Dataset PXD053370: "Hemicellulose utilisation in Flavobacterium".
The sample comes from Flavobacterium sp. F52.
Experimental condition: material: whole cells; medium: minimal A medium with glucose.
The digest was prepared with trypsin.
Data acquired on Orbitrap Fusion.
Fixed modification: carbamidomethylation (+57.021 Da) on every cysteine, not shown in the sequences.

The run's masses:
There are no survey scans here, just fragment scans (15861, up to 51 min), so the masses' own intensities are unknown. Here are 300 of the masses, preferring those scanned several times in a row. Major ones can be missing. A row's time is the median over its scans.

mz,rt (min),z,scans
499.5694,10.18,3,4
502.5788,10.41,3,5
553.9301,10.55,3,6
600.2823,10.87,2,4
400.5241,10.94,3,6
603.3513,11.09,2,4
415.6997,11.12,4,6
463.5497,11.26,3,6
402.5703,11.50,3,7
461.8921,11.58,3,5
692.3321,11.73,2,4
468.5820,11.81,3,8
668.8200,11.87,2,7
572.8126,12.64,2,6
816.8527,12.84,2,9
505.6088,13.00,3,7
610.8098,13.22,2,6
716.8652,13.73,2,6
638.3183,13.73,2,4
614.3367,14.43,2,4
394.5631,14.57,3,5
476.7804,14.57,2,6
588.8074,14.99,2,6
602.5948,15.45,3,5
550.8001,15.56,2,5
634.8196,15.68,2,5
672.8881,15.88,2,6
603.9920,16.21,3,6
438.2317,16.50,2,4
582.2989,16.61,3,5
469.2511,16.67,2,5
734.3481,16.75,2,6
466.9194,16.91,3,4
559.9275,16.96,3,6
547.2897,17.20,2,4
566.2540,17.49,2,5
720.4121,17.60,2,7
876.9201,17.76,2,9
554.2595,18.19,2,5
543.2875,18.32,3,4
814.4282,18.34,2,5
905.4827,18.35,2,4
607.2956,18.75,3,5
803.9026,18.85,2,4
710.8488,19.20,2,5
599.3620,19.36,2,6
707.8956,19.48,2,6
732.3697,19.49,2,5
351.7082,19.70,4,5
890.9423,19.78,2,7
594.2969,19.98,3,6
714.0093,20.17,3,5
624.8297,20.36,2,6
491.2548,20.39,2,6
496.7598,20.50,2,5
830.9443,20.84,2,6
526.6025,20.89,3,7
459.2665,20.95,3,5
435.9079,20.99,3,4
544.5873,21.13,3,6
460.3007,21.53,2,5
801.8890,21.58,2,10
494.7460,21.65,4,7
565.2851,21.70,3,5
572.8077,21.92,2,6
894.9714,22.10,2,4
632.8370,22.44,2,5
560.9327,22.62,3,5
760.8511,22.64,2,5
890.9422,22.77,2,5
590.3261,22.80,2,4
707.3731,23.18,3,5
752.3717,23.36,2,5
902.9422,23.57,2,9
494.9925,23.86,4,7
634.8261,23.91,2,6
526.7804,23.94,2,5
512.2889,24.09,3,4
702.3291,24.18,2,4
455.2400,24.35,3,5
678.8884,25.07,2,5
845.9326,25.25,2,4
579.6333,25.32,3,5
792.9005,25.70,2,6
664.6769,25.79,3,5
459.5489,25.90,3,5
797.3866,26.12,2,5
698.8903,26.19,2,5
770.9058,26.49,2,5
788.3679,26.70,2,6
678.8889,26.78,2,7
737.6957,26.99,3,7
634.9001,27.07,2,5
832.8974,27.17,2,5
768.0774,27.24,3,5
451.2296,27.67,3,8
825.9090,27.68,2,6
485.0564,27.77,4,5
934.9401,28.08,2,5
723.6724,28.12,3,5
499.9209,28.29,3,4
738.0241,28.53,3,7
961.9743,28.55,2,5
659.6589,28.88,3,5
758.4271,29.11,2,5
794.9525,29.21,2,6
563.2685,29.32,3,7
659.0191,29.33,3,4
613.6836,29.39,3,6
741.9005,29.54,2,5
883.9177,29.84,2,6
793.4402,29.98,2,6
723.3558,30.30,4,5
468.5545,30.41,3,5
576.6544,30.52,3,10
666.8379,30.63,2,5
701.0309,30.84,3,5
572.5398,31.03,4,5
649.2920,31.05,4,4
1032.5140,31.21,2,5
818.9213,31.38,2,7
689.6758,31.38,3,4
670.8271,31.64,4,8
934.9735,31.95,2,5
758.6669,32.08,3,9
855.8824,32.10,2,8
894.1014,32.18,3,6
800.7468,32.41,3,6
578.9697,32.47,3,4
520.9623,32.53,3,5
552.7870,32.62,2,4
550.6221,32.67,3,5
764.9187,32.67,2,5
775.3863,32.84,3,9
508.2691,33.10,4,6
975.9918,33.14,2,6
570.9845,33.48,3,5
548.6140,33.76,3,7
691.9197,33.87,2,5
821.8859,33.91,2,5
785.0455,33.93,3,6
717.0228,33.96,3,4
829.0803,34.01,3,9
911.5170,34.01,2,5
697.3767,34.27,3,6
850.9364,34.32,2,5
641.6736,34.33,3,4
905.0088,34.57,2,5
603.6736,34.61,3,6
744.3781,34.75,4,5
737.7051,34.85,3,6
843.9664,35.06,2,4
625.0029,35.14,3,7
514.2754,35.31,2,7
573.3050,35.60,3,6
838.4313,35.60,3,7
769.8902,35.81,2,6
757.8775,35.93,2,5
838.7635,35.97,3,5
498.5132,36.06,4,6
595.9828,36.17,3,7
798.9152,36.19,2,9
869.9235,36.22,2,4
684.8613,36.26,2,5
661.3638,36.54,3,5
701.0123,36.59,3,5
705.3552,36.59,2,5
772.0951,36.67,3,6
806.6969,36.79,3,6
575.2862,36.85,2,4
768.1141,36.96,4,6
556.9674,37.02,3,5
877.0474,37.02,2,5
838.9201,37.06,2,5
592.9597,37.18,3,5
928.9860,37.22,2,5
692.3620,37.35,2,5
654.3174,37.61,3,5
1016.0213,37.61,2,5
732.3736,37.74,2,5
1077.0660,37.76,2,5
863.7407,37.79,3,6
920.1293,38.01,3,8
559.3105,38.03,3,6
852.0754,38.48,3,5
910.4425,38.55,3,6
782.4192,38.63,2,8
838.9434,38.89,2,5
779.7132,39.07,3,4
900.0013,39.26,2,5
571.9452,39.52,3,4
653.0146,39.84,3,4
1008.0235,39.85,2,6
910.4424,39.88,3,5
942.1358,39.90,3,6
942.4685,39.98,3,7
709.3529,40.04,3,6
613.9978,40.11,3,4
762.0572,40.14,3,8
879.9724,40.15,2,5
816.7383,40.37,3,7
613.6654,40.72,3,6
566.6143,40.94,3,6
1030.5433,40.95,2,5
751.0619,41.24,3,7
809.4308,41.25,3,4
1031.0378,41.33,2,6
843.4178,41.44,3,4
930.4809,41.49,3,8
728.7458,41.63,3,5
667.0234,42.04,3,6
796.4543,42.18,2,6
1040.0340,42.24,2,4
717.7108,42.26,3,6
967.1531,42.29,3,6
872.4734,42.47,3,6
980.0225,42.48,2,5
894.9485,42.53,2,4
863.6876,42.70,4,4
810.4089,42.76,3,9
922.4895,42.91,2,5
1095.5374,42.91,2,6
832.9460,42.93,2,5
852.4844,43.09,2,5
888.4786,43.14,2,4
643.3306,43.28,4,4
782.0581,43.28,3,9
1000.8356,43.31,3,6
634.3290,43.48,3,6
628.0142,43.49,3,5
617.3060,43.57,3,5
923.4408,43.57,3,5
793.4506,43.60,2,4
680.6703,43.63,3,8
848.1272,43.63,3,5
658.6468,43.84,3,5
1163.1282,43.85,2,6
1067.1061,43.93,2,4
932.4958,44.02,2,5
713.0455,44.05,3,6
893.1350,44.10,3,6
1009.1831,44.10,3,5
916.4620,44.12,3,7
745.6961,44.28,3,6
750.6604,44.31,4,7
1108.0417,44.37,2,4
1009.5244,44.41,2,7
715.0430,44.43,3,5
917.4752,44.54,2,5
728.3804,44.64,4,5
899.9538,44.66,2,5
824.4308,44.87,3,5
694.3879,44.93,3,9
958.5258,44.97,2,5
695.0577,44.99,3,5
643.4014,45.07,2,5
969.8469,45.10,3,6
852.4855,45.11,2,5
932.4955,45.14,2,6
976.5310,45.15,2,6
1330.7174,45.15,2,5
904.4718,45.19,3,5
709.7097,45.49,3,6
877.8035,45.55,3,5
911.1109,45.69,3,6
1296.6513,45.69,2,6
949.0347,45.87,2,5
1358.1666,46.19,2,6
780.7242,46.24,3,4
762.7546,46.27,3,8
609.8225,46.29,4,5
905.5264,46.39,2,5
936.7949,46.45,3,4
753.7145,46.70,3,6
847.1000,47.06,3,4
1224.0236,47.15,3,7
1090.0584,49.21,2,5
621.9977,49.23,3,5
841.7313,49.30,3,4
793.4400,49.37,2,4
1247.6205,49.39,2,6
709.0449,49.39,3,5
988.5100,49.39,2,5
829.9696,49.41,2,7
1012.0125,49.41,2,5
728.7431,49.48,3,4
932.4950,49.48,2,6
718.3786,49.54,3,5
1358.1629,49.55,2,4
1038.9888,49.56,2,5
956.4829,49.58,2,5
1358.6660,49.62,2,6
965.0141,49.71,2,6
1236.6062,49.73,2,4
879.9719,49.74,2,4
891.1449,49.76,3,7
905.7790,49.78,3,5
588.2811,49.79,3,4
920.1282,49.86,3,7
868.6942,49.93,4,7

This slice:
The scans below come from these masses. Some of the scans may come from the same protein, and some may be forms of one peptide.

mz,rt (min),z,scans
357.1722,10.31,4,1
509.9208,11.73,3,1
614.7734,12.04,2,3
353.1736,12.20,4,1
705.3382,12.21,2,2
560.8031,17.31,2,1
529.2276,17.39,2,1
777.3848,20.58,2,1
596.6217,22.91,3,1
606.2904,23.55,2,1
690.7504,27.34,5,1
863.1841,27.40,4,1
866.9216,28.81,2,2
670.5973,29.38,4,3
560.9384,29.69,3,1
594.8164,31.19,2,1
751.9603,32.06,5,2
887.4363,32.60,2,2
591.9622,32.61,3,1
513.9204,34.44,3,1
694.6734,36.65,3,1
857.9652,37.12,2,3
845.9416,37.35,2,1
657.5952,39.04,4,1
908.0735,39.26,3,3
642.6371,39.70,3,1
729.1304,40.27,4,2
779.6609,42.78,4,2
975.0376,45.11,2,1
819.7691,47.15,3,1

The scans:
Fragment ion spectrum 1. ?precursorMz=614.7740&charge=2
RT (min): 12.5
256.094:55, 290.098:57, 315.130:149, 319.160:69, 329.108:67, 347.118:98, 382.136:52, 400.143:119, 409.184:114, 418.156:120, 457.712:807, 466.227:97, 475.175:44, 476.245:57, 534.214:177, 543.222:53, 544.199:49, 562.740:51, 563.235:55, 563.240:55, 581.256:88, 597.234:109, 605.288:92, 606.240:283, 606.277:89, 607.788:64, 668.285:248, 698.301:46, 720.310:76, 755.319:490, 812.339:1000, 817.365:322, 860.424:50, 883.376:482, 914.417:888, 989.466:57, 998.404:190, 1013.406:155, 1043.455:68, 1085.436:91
Assigned peaks: 476.245 (y4); 605.288 (y5); 720.310 (y6); 817.365 (y7); 409.184 (y7^2); 914.417 (y8); 457.712 (y8^2); 1043.455 (y9); 315.130 (b3); 606.240 (b6-H2O)
ID: NAEPPDEETAR
Estimated confidence: 99%

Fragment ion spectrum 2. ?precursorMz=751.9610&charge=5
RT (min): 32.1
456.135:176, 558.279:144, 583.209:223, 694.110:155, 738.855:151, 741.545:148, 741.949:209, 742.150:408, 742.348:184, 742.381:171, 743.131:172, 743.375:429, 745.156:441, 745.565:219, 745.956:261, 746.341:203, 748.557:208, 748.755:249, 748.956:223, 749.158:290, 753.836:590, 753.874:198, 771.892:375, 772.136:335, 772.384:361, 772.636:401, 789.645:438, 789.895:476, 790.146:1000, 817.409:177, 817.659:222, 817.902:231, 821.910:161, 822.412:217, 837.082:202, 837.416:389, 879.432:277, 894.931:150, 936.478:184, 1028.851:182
Assigned peaks: 558.279 (y14^3); 837.082 (y21^3); 1028.851 (y26^3); 456.135 (b4-NH3); 583.209 (b5-H2O); 748.557 (precursor-NH3^5); 748.755 (precursor-NH3^5+i); 748.956 (precursor-NH3^5+2i); 749.158 (precursor-NH3^5+3i); 837.416 (y21^3+i)
ID: EDNNQADYAIIHNTLQKDPTNSEKEAVEHIYR
Estimated confidence: 60%

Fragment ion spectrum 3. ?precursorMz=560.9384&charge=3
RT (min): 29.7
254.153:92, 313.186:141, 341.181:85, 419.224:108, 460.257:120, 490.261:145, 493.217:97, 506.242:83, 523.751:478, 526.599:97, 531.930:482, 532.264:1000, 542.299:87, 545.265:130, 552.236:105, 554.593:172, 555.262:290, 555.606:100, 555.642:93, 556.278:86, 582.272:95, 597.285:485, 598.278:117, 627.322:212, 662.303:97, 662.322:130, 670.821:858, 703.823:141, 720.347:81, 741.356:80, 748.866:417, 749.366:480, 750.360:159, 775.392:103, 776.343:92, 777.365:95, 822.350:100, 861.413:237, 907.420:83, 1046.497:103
Assigned peaks: 419.224 (y4); 490.261 (y5); 627.322 (y6); 861.413 (y8); 1046.497 (y10); 523.751 (y10^2); 597.285 (y11^2); 670.821 (y12^2); 720.347 (y13^2); 748.866 (y14^2); 531.930 (y15^3); 341.181 (b4); 907.420 (b9); 662.303 (y12-NH3^2); 313.186 (a4); 555.262 (precursor-NH3^3); 749.366 (y14^2+i)
ID: SPGVFFGQSFHANGTK
Estimated confidence: 99%

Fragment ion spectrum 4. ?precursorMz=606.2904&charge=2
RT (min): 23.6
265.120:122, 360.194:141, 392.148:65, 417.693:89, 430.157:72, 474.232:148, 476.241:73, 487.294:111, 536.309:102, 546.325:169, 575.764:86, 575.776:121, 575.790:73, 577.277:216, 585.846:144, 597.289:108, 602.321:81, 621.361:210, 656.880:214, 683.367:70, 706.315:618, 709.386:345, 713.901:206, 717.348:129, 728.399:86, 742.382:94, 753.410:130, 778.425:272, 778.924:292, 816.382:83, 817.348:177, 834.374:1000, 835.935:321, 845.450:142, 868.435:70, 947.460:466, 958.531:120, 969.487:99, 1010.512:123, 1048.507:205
Assigned peaks: 577.277 (y4); 706.315 (y5); 834.374 (y6); 417.693 (y6^2); 947.460 (y7); 474.232 (y7^2); 1048.507 (y8); 265.120 (b2); 817.348 (y6-NH3); 360.194 (b3-H2O); 597.289 (precursor-H2O^2)
ID: YTIQECIER
Estimated confidence: 99%

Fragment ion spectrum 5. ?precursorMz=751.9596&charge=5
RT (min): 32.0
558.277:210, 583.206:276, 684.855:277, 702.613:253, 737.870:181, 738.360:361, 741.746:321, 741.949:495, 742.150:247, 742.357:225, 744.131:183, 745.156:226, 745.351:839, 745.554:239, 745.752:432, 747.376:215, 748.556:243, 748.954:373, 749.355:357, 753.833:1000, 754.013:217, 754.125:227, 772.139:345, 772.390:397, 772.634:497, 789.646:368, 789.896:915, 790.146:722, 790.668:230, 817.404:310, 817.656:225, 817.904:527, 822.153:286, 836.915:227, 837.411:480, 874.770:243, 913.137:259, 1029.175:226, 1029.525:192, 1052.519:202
Assigned peaks: 737.870 (y12^2); 836.915 (y14^2); 558.277 (y14^3); 874.770 (y22^3); 1052.519 (y27^3); 583.206 (b5-H2O); 748.556 (precursor-NH3^5)
ID: EDNNQADYAIIHNTLQKDPTNSEKEAVEHIYR
Estimated confidence: 60%

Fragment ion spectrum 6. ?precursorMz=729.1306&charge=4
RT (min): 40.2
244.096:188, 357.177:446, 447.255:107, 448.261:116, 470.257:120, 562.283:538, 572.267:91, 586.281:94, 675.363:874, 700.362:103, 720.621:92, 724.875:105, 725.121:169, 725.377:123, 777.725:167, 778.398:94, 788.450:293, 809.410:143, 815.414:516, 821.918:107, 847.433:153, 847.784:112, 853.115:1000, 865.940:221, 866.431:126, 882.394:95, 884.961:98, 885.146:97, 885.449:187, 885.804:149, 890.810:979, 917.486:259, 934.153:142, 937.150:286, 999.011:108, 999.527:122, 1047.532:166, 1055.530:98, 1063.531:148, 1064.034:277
Assigned peaks: 447.255 (y4); 562.283 (y5); 675.363 (y6); 788.450 (y7); 917.486 (y8); 865.940 (y15^2); 777.725 (y20^3); 815.414 (y21^3); 853.115 (y22^3); 890.810 (y23^3); 244.096 (b2); 357.177 (b3); 470.257 (b4); 884.961 (b15^2); 999.011 (b17^2); 1063.531 (b18^2); 724.875 (precursor-NH3^4); 725.121 (precursor-NH3^4+i); 725.377 (precursor-NH3^4+2i); 1064.034 (b18^2+i)
ID: NEIILDRDTIIDKDNVEEIIDSNVK
Estimated confidence: 99%

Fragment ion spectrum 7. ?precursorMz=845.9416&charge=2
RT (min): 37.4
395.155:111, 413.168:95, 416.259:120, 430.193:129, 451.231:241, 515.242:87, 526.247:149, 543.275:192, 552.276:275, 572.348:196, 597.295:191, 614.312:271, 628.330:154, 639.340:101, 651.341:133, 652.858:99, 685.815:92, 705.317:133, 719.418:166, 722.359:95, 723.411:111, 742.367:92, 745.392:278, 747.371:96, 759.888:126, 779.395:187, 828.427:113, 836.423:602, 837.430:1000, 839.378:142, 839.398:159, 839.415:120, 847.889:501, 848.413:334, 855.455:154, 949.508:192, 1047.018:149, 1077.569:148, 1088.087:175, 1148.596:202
Assigned peaks: 416.259 (y4); 572.348 (y6); 719.418 (y7); 745.392 (y14^2); 515.242 (b5); 628.330 (b6)
ID: TVGEQLSQQFGVGLAR selected as M+1
Estimated confidence: 35%
Lower-ranked matches: TVGEQLSQQ[+0.9840]FGVGLAR (25%); TVGEQLSQ[+0.9840]QFGVGLAR (20%)

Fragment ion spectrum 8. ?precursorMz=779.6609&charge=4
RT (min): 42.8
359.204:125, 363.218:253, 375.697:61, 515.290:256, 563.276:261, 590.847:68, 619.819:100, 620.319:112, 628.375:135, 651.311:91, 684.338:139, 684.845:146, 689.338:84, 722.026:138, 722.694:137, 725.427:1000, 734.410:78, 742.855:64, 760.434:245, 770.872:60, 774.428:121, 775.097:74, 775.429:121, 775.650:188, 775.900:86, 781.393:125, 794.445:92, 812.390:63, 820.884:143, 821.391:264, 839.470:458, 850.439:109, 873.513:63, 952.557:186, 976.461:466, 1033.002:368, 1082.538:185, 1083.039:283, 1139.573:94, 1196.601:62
Assigned peaks: 359.204 (y3); 515.290 (y5); 628.375 (y6); 725.427 (y7); 363.218 (y7^2); 839.470 (y8); 952.557 (y9); 375.697 (b6^2); 563.276 (b9^2); 619.819 (b10^2); 684.338 (b11^2); 820.884 (b14^2); 976.461 (b17^2); 651.311 (b17^3); 1033.002 (b18^2); 1082.538 (b19^2); 722.026 (b19^3); 620.319 (b10^2+i); 684.845 (b11^2+i); 821.391 (b14^2+i); 1083.039 (b19^2+i)
ID: IVRHEDMPFLEDGTPVDIVLNPLGVPSR
Estimated confidence: 90%

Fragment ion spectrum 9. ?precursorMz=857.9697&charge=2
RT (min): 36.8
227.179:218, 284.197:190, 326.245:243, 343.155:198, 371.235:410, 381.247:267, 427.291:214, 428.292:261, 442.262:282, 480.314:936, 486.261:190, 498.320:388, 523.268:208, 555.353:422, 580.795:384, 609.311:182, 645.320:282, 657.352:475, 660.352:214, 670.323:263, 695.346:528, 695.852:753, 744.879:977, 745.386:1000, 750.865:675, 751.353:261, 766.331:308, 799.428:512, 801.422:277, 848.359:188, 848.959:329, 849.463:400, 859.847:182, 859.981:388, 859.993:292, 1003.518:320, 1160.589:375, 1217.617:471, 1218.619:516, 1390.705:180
Assigned peaks: 371.235 (y3); 486.261 (y4); 799.428 (y7); 1160.589 (y10); 580.795 (y10^2); 1217.617 (y11); 609.311 (y11^2); 695.346 (y13^2); 744.879 (y14^2); 801.422 (y15^2); 227.179 (b2); 326.245 (b3); 427.291 (b4); 498.320 (b5); 555.353 (b6); 523.268 (y9-H2O^2); 480.314 (b5-H2O); 848.959 (precursor-H2O^2); 849.463 (precursor-NH3^2); 695.852 (y13^2+i); 745.386 (y14^2+i); 1218.619 (y11+i)
ID: ILVTAGPTYEAIDPVR
Estimated confidence: 99%

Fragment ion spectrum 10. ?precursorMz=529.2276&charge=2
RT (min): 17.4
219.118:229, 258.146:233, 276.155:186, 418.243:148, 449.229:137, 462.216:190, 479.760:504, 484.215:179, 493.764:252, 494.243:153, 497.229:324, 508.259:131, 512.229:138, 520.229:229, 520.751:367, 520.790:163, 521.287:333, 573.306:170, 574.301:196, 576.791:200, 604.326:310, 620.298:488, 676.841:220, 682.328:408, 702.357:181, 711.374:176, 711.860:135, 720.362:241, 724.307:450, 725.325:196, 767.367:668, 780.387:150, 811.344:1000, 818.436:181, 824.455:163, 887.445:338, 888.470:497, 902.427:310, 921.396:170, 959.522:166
Assigned peaks: 276.155 (y2); 462.216 (y4); 724.307 (y6); 811.344 (y7); 258.146 (y2-H2O); 219.118 (a2); 497.229 (precursor-CH4SO^2); 520.229 (precursor-H2O^2)
ID: M[+15.9949]VSFDADEK
Estimated confidence: 99%

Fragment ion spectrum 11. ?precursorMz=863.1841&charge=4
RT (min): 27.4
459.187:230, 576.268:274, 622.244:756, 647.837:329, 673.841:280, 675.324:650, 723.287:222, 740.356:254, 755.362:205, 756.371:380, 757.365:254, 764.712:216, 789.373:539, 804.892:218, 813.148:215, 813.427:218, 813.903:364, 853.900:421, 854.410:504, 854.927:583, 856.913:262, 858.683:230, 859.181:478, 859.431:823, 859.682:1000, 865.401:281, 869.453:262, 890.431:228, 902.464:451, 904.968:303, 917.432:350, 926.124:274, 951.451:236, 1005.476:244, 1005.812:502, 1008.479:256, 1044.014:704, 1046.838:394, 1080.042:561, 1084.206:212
Assigned peaks: 675.324 (y6); 756.371 (y13^2); 869.453 (y15^2); 904.968 (y16^2); 1044.014 (y18^2); 1008.479 (y26^3); 813.148 (y28^4); 856.913 (b15^2); 858.683 (precursor-H2O^4)
ID: SILLHKEDNNQADYAIIHNTLQKDPTNSEK
Estimated confidence: 60%

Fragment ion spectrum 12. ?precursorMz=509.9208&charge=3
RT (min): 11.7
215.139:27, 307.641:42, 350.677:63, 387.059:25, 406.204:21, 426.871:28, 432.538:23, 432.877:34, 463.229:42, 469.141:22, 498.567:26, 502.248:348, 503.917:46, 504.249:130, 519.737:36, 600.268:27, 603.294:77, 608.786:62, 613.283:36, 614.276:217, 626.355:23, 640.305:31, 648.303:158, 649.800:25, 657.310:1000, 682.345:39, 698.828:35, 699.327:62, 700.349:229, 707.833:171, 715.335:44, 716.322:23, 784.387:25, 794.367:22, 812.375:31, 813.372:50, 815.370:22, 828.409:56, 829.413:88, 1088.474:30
Assigned peaks: 502.248 (y4); 603.294 (y5); 700.349 (y6); 350.677 (y6^2); 815.370 (y7); 1088.474 (y10); 608.786 (y11^2); 657.310 (y12^2); 707.833 (y13^2); 215.139 (b2); 626.355 (b6); 828.409 (b8); 463.229 (b9^2); 682.345 (y6-H2O); 600.268 (y11-NH3^2); 648.303 (y12-H2O^2); 698.828 (y13-H2O^2); 699.327 (y13-NH3^2); 503.917 (precursor-H2O^3); 504.249 (precursor-NH3^3); 614.276 (int PKGESD)
ID: ITPKGESDPTPEEK
Estimated confidence: 99%

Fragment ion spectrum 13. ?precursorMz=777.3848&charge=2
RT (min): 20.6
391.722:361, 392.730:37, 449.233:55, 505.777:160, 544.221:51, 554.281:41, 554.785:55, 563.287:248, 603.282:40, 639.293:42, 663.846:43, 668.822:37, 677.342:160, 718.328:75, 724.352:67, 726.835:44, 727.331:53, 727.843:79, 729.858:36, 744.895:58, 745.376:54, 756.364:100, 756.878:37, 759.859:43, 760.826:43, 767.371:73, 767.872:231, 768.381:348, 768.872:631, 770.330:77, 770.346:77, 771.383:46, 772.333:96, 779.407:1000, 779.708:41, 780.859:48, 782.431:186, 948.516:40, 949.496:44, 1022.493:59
Assigned peaks: 782.431 (y6); 391.722 (y6^2); 449.233 (y7^2); 505.777 (y8^2); 563.287 (y9^2); 677.342 (y11^2); 544.221 (b5); 772.333 (b7); 554.281 (y9-H2O^2); 668.822 (y11-NH3^2); 639.293 (b6-H2O); 768.381 (precursor-H2O^2); 768.872 (precursor-NH3^2); 554.785 (y9-H2O^2+i)
ID: AEIDDIDHLSNRR
Estimated confidence: 99%

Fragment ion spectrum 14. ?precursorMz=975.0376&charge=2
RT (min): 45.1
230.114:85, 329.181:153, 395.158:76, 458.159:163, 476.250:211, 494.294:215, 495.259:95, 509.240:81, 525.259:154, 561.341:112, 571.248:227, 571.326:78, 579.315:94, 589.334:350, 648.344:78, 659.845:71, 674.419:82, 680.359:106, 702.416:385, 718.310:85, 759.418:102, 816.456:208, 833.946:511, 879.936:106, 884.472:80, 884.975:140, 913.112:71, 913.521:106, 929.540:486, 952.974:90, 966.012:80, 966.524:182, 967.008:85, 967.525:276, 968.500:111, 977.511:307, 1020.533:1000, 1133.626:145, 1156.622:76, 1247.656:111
Assigned peaks: 494.294 (y4); 1020.533 (y9); 1133.626 (y10); 1247.656 (y11); 230.114 (b2); 329.181 (b3); 476.250 (b4); 589.334 (b5); 702.416 (b6); 816.456 (b7); 929.540 (b8); 571.326 (b5-H2O); 561.341 (a5); 674.419 (a6); 966.524 (precursor-NH3^2)
ID: TQVFLLNIPDNSLSLFK
Estimated confidence: 99%

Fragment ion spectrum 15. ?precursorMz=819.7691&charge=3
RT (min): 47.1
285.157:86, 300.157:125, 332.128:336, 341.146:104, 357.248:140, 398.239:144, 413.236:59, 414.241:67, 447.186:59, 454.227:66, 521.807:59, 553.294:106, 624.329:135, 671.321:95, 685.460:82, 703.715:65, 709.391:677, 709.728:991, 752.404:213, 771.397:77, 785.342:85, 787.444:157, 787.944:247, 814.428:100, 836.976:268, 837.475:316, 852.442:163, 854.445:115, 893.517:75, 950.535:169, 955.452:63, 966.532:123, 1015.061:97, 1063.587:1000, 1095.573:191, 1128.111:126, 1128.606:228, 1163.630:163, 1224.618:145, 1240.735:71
Assigned peaks: 357.248 (y3); 685.460 (y6); 521.807 (y9^2); 787.444 (y14^2); 836.976 (y15^2); 893.517 (y16^2); 950.535 (y17^2); 1015.061 (y18^2); 1063.587 (y19^2); 709.391 (y19^3); 1128.111 (y20^2); 752.404 (y20^3); 1163.630 (y21^2); 332.128 (b3); 785.342 (b7); 955.452 (b9); 300.157 (int ADL); 341.146 (int PEN); 398.239 (int NIVA); 454.227 (int PENI); 553.294 (int PENIV); 624.329 (int PENIVA); 709.728 (y19^3+i); 787.944 (y14^2+i); 837.475 (y15^2+i); 1128.606 (y20^2+i)
ID: MAEPENIVAFLEADLESKLPLK
Estimated confidence: 99%

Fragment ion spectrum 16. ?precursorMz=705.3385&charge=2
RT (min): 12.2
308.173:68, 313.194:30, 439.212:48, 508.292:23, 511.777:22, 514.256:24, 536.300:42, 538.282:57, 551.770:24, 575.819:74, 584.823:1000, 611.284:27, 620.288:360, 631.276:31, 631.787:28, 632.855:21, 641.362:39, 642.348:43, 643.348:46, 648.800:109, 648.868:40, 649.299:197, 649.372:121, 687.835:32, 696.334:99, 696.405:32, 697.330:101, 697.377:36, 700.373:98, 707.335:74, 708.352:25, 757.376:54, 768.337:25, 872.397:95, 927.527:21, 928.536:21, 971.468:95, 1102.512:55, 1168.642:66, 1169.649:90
Assigned peaks: 514.256 (y4); 642.348 (y5); 757.376 (y6); 872.397 (y7); 971.468 (y8); 1102.512 (y9); 620.288 (y10^2); 648.800 (y11^2); 308.173 (b3); 439.212 (b4); 538.282 (b5); 768.337 (b7); 611.284 (y10-H2O^2); 696.334 (precursor-H2O^2)
ID: LGHMVDDKMHAR
Estimated confidence: 99%

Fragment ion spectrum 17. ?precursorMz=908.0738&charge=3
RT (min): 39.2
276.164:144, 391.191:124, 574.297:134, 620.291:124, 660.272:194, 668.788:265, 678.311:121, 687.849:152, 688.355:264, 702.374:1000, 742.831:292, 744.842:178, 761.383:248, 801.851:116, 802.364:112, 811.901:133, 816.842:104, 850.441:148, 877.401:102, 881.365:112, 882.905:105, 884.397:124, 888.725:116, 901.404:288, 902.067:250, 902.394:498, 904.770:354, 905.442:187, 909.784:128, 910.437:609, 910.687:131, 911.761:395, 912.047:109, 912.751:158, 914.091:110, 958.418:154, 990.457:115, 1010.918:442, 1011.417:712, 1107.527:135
Assigned peaks: 276.164 (y2); 391.191 (y3); 702.374 (y6); 620.291 (y10^2); 958.418 (b9); 668.788 (b12^2); 1010.918 (b17^2); 660.272 (b12-NH3^2); 902.067 (precursor-H2O^3); 902.394 (precursor-NH3^3); 1011.417 (b17^2+i)
ID: SDERGNEGLYNTFM[+15.9949]ENFPITDTR
Estimated confidence: 90%

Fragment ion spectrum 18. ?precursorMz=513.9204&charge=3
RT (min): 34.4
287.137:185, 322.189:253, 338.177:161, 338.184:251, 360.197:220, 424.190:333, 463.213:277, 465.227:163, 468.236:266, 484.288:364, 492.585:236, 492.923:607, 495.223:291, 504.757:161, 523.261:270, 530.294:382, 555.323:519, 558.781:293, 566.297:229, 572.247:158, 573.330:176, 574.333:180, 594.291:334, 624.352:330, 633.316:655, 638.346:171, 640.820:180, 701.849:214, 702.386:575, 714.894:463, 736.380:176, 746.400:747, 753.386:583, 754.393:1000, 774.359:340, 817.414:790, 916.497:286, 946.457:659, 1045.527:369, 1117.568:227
Assigned peaks: 484.288 (y4); 555.323 (y5); 702.386 (y6); 817.414 (y7); 946.457 (y8); 1045.527 (y9); 523.261 (y9^2); 558.781 (y10^2); 424.190 (b3); 495.223 (b4); 594.291 (b5); 465.227 (y8-NH3^2); 530.294 (b5-CH4SO); 774.359 (b7-CH4SO); 566.297 (a5); 492.585 (precursor-CH4SO^3); 338.177 (int HLS); 463.213 (int YAVE)
ID: M[+15.9949]LYAVEDFAHLSK
Estimated confidence: 99%

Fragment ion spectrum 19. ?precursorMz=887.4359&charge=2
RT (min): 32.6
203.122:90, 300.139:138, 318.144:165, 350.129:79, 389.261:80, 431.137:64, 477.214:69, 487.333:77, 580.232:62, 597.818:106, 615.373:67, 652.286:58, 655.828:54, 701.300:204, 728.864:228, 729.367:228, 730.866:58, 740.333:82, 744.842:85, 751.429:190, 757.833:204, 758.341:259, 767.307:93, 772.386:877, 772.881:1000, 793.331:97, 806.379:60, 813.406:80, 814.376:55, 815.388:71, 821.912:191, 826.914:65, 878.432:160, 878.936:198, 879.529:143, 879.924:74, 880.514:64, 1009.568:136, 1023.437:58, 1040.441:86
Assigned peaks: 487.333 (y4); 751.429 (y6); 879.529 (y7); 597.818 (y10^2); 728.864 (y12^2); 772.386 (y13^2); 821.912 (y14^2); 318.144 (b3); 580.232 (b5); 1023.437 (b9); 701.300 (b12^2); 757.833 (b13^2); 814.376 (b14^2); 813.406 (y14-NH3^2); 300.139 (b3-H2O); 203.122 (a2); 878.432 (precursor-H2O^2); 878.936 (precursor-NH3^2); 431.137 (int DADE); 729.367 (y12^2+i); 758.341 (b13^2+i); 772.881 (y13^2+i)
ID: MVSFDADEKTYNLIK
Estimated confidence: 99%

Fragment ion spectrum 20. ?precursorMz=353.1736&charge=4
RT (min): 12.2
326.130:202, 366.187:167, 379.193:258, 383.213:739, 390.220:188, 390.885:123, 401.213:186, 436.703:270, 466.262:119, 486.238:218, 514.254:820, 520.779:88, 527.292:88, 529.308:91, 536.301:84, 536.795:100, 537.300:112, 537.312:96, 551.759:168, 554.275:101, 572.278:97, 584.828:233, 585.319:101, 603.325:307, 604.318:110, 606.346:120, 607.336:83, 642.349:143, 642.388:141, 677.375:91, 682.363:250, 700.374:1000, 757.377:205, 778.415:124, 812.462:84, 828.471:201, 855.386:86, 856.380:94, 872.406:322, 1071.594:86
The same neutral mass as scan 16, in a different charge state and at about the same time. Recurring here: that scan's y4, y5, y6 and y7.
Assigned peaks: 383.213 (y3); 514.254 (y4); 642.349 (y5); 757.377 (y6); 379.193 (y6^2); 872.406 (y7); 436.703 (y7^2); 486.238 (y8^2); 551.759 (y9^2); 366.187 (y3-NH3); 326.130 (int GHM)
ID: LGHMVDDKMHAR
Estimated confidence: 99%

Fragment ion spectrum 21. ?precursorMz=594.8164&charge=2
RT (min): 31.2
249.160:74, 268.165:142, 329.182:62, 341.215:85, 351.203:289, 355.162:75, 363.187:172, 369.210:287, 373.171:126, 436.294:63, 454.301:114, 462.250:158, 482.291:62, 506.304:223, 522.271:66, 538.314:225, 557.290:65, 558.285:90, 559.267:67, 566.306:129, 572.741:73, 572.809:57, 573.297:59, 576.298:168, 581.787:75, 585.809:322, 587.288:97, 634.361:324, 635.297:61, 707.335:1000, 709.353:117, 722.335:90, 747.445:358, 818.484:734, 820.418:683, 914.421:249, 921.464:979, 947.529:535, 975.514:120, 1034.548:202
Assigned peaks: 576.298 (y5); 707.335 (y6); 820.418 (y7); 921.464 (y8); 1034.548 (y9); 566.306 (y10^2); 268.165 (b3); 369.210 (b4); 482.291 (b5); 558.285 (y5-H2O); 559.267 (y5-NH3); 351.203 (b4-H2O); 341.215 (a4); 454.301 (a5); 585.809 (precursor-H2O^2)
ID: GPLTIMDVNTK
Estimated confidence: 99%

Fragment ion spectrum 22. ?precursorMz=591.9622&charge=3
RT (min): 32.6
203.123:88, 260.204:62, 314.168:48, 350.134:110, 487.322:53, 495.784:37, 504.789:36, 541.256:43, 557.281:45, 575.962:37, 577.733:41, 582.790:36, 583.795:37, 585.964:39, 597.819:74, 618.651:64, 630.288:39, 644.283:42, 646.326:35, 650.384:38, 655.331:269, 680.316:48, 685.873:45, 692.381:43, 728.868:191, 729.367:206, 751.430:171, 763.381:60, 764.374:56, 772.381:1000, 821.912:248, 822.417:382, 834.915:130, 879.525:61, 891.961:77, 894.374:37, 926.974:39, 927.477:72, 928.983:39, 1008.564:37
The same neutral mass as scan 19, in a different charge state and at about the same time. Recurring here: scan 19's y4, y6, y7, y10^2, y12^2, y13^2 and y14^2.
Assigned peaks: 487.322 (y4); 650.384 (y5); 751.430 (y6); 879.525 (y7); 1008.564 (y8); 504.789 (y8^2); 597.819 (y10^2); 655.331 (y11^2); 728.868 (y12^2); 772.381 (y13^2); 821.912 (y14^2); 644.283 (b11^2); 495.784 (y8-H2O^2); 646.326 (y11-H2O^2); 763.381 (y13-H2O^2); 203.123 (a2); 350.134 (int SFD); 729.367 (y12^2+i); 822.417 (y14^2+i)
ID: MVSFDADEKTYNLIK
Estimated confidence: 99%

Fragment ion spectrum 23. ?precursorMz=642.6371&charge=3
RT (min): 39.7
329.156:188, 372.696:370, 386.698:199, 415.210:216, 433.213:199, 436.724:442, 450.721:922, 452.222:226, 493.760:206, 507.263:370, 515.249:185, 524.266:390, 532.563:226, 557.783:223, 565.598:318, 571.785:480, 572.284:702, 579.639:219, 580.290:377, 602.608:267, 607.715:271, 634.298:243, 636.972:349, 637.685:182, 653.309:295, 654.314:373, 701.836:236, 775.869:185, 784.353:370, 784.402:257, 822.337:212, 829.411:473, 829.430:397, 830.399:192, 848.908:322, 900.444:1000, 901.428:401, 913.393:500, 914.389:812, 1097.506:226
Assigned peaks: 524.266 (y4); 653.309 (y5); 784.353 (y6); 913.393 (y7); 1097.506 (y9); 848.908 (y15^2); 386.698 (b7^2); 829.411 (b8); 415.210 (b8^2); 900.444 (b9); 450.721 (b9^2); 507.263 (b10^2); 571.785 (b11^2); 701.836 (b13^2); 636.972 (precursor-NH3^3)
ID: TQDKDALGALEMEFETK
Estimated confidence: 90%

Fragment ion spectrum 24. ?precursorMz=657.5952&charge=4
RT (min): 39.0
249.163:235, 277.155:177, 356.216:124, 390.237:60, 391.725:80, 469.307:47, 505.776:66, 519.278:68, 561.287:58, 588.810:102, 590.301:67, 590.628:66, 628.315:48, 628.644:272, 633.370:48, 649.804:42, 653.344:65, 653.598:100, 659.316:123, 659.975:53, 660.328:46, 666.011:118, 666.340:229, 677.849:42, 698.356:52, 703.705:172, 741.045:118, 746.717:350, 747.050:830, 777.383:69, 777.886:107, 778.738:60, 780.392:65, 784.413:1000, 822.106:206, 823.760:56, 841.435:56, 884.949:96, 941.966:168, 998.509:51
Assigned peaks: 391.725 (y6^2); 505.776 (y8^2); 777.383 (y13^2); 841.435 (y14^2); 561.287 (y14^3); 884.949 (y15^2); 590.301 (y15^3); 941.966 (y16^2); 628.315 (y16^3); 998.509 (y17^2); 666.011 (y17^3); 703.705 (y18^3); 746.717 (y19^3); 784.413 (y20^3); 822.106 (y21^3); 277.155 (b2); 390.237 (b3); 519.278 (b4); 653.344 (precursor-NH3^4); 356.216 (int LIE); 653.598 (precursor-NH3^4+i); 666.340 (y17^3+i); 747.050 (y19^3+i); 777.886 (y13^2+i)
ID: YLIELINSKAEIDDIDHLSNRR
Estimated confidence: 99%

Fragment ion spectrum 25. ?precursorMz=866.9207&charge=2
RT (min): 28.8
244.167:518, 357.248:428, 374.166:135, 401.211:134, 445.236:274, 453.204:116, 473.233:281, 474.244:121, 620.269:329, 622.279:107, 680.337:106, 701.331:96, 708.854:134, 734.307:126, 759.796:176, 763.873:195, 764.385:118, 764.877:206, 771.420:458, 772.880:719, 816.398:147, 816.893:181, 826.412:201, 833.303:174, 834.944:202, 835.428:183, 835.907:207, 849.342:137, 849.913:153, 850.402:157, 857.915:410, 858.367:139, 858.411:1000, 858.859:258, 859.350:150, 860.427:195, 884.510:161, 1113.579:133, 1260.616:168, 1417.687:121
Assigned peaks: 244.167 (y2); 357.248 (y3); 771.420 (y7); 884.510 (y8); 1113.579 (y10); 1260.616 (y11); 680.337 (y12^2); 708.854 (y13^2); 772.880 (y14^2); 816.398 (y15^2); 374.166 (b4); 473.233 (b5); 620.269 (b6); 734.307 (b7); 849.342 (b8); 763.873 (y14-H2O^2); 764.385 (y14-NH3^2); 445.236 (a5); 857.915 (precursor-H2O^2); 858.411 (precursor-NH3^2); 816.893 (y15^2+i)
ID: TSQGVM[+15.9949]NDLGEEVLPK
Estimated confidence: 99%

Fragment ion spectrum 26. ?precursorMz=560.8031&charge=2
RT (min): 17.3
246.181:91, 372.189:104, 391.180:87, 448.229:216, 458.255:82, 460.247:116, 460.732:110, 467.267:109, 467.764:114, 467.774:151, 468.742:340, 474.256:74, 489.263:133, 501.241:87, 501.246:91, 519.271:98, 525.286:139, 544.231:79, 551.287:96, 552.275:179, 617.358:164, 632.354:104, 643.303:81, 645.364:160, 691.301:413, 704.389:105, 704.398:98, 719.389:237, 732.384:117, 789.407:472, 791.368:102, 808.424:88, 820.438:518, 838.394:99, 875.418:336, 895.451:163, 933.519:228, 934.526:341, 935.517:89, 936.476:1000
Assigned peaks: 246.181 (y2); 489.263 (y5); 617.358 (y6); 732.384 (y7); 789.407 (y8); 936.476 (y9); 468.742 (y9^2); 525.286 (y10^2); 875.418 (b9); 372.189 (b8-NH3^2)
ID: AIFGDKAGDVK
Estimated confidence: 99%

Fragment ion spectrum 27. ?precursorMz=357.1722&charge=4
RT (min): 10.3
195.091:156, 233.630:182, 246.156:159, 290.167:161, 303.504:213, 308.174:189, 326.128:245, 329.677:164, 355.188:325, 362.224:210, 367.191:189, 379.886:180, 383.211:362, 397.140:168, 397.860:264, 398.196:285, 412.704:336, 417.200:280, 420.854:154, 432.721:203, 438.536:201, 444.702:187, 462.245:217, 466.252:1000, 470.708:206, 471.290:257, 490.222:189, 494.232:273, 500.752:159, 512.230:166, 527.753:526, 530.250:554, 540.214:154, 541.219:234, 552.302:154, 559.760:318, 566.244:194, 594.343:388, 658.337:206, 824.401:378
Compared with scan 20, this peptide measures about 15.99 Da heavier. Shared peaks include that scan's y3. Moved by the same mass, divided by the ion's charge: that scan's y4 to 530.250, y5 to 658.337, y7^2 to 444.702, y8^2 to 494.232, y9^2 to 559.760.
Assigned peaks: 246.156 (y2); 383.211 (y3); 530.250 (y4); 658.337 (y5); 329.677 (y5^2); 444.702 (y7^2); 494.232 (y8^2); 559.760 (y9^2); 308.174 (b3); 466.252 (y4-CH4SO); 594.343 (y5-CH4SO); 824.401 (y7-CH4SO); 412.704 (y7-CH4SO^2); 326.128 (int GHM)
ID: LGHMVDDKM[+15.9949]HAR
Estimated confidence: 99%

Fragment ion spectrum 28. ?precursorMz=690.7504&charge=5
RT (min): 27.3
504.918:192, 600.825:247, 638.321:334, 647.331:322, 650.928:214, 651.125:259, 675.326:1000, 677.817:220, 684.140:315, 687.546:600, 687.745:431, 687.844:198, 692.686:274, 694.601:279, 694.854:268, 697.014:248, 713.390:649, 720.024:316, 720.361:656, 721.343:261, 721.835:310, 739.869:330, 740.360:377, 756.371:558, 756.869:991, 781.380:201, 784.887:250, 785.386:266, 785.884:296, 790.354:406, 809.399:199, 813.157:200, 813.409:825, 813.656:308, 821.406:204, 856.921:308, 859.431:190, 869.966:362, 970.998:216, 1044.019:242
Assigned peaks: 675.326 (y6); 790.354 (y7); 687.844 (y12^2); 756.371 (y13^2); 1044.019 (y18^2); 720.024 (y19^3); 739.869 (b13^2); 856.921 (b15^2); 692.686 (b18^3); 638.321 (b11-NH3^2); 720.361 (y19^3+i); 756.869 (y13^2+i)
ID: SILLHKEDNNQADYAIIHNTLQKDPTNSEK
Estimated confidence: 90%

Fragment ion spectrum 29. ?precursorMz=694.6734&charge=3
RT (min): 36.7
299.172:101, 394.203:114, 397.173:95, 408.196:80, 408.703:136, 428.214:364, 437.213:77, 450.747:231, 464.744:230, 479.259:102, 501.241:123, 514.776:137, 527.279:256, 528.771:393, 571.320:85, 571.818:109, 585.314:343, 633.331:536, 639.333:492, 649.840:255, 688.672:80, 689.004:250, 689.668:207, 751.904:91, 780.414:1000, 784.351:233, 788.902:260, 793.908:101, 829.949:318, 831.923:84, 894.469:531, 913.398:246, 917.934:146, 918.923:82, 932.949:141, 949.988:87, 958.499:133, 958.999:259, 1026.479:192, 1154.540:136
Against scan 23, the neutral mass is about 156.11 Da heavier. The peaks in common include that scan's y6 and y7. Moved by the same mass, divided by the ion's charge: scan 23's b7^2 to 464.744 (b8^2 here), b9^2 to 528.771 (b10^2 here), b10^2 to 585.314 (b11^2 here), b11^2 to 649.840 (b12^2 here).
Assigned peaks: 784.351 (y6); 913.398 (y7); 1026.479 (y8); 1154.540 (y10); 501.241 (b4); 408.196 (b7^2); 464.744 (b8^2); 528.771 (b10^2); 585.314 (b11^2); 649.840 (b12^2); 917.934 (b16^2); 688.672 (precursor-H2O^3); 689.004 (precursor-NH3^3)
ID: RTQDKDALGALEMEFETK
Estimated confidence: 90%

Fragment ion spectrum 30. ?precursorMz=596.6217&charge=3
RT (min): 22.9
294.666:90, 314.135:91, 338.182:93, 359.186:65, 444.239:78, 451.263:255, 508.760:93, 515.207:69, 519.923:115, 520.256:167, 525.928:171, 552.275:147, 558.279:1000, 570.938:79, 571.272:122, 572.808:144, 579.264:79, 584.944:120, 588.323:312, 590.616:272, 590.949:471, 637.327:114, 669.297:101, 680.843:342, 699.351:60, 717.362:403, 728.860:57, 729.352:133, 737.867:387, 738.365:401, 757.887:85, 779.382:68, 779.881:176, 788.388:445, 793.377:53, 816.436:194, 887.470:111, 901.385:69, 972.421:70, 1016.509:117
Assigned peaks: 338.182 (y2); 451.263 (y3); 588.323 (y4); 294.666 (y4^2); 717.362 (y5); 359.186 (y5^2); 816.436 (y6); 887.470 (y7); 444.239 (y7^2); 1016.509 (y8); 508.760 (y8^2); 572.808 (y9^2); 637.327 (y10^2); 680.843 (y11^2); 737.867 (y12^2); 788.388 (y13^2); 525.928 (y13^3); 558.279 (y14^3); 314.135 (b3); 515.207 (b5); 901.385 (b8); 972.421 (b9); 669.297 (b12^2); 699.351 (y5-H2O); 728.860 (y12-H2O^2); 729.352 (y12-NH3^2); 779.382 (y13-H2O^2); 779.881 (y13-NH3^2); 590.616 (precursor-H2O^3); 590.949 (precursor-NH3^3); 738.365 (y12^2+i)
ID: DPTNSEKEAVEHIYR
Estimated confidence: 99%

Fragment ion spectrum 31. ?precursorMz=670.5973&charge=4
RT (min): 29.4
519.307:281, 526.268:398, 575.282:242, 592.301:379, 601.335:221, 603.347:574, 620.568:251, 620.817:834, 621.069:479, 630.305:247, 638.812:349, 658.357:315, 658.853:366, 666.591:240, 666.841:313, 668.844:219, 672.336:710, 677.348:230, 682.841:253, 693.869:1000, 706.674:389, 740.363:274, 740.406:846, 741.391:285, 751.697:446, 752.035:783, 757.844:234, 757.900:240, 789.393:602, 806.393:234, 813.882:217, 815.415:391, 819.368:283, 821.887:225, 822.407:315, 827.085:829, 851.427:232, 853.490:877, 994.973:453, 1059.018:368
Assigned peaks: 603.347 (y5); 740.406 (y6); 853.490 (y7); 519.307 (y9^2); 658.357 (y11^2); 693.869 (y12^2); 757.900 (y13^2); 815.415 (y14^2); 751.697 (y19^3); 789.393 (y20^3); 592.301 (y20^4); 827.085 (y21^3); 620.568 (y21^4); 682.841 (b12^2); 740.363 (b13^2); 821.887 (b14^2); 638.812 (b11-NH3^2); 658.853 (y11^2+i); 752.035 (y19^3+i)
ID: SILLHKEDNN[+0.9840]QADYAIIHNTLQK
Estimated confidence: 70%
Lower-ranked matches: SILLHKEDN[+0.9840]NQADYAIIHNTLQK (25%)
The fragments leave the site open.

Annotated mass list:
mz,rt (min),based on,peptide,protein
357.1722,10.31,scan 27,LGHMVDDKM[+15.9949]HAR,rpoB
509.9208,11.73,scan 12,ITPKGESDPTPEEK,rpoB
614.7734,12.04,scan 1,NAEPPDEETAR,rpoB
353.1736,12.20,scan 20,LGHMVDDKMHAR,rpoB
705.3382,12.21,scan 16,LGHMVDDKMHAR,rpoB
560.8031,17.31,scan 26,AIFGDKAGDVK,rpoB
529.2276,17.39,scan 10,M[+15.9949]VSFDADEK,rpoB
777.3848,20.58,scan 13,AEIDDIDHLSNRR,rpoB
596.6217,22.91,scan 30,DPTNSEKEAVEHIYR,rpoB
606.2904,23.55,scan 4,YTIQECIER,rpoB
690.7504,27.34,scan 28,SILLHKEDNNQADYAIIHNTLQKDPTNSEK,rpoB
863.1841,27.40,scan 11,SILLHKEDNNQADYAIIHNTLQKDPTNSEK (uncertain),"rpoB, if the peptide is right"
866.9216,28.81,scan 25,TSQGVM[+15.9949]NDLGEEVLPK,rpoB
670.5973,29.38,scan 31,SILLHKEDNN[+0.9840]QADYAIIHNTLQK (site uncertain),rpoB
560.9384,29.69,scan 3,SPGVFFGQSFHANGTK,rpoB
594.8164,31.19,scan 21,GPLTIMDVNTK,-
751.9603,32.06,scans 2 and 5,EDNNQADYAIIHNTLQKDPTNSEKEAVEHIYR (uncertain),"rpoB, if the peptide is right"
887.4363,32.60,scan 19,MVSFDADEKTYNLIK,rpoB
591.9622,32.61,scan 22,MVSFDADEKTYNLIK,rpoB
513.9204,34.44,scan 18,M[+15.9949]LYAVEDFAHLSK,rpoB
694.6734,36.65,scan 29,RTQDKDALGALEMEFETK,rpoB
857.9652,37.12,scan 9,ILVTAGPTYEAIDPVR,coaBC
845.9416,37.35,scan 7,TVGEQLSQQFGVGLAR selected as M+1 (only a guess),"rpoB, if the peptide is right"
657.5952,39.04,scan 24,YLIELINSKAEIDDIDHLSNRR,rpoB
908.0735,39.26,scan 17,SDERGNEGLYNTFM[+15.9949]ENFPITDTR,rpoB
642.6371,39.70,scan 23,TQDKDALGALEMEFETK,rpoB
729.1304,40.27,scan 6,NEIILDRDTIIDKDNVEEIIDSNVK,rpoB
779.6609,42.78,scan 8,IVRHEDMPFLEDGTPVDIVLNPLGVPSR,rpoB
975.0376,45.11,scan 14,TQVFLLNIPDNSLSLFK,-
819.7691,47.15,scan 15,MAEPENIVAFLEADLESKLPLK,coaBC

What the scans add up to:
- Scans 1, 3, 4, 6, 8, 10, 12, 13, 16, 17, 18, 19, 20, 22, 23, 24, 25, 26, 27, 28, 29, 30 and 31: 20 peptides of DNA-directed RNA polymerase subunit beta (rpoB, A0AAC9CZB4, Flavobacterium anhuiense). These scans cover residues 41-63, 80-88, 149-164, 266-328, 332-342, 391-412, 706-720, 852-865, 869-879, 909-926, 946-961, 969-981, 1062-1089 and 1164-1175 of its 1270 residues. Scans 2, 5, 7 and 11 may belong here too.
- Scans 9 and 15: 2 peptides of Coenzyme A biosynthesis bifunctional protein CoaBC (coaBC, A0A444VSI8, Flavobacterium anhuiense). These scans cover residues 169-190 and 194-209 of its 406 residues.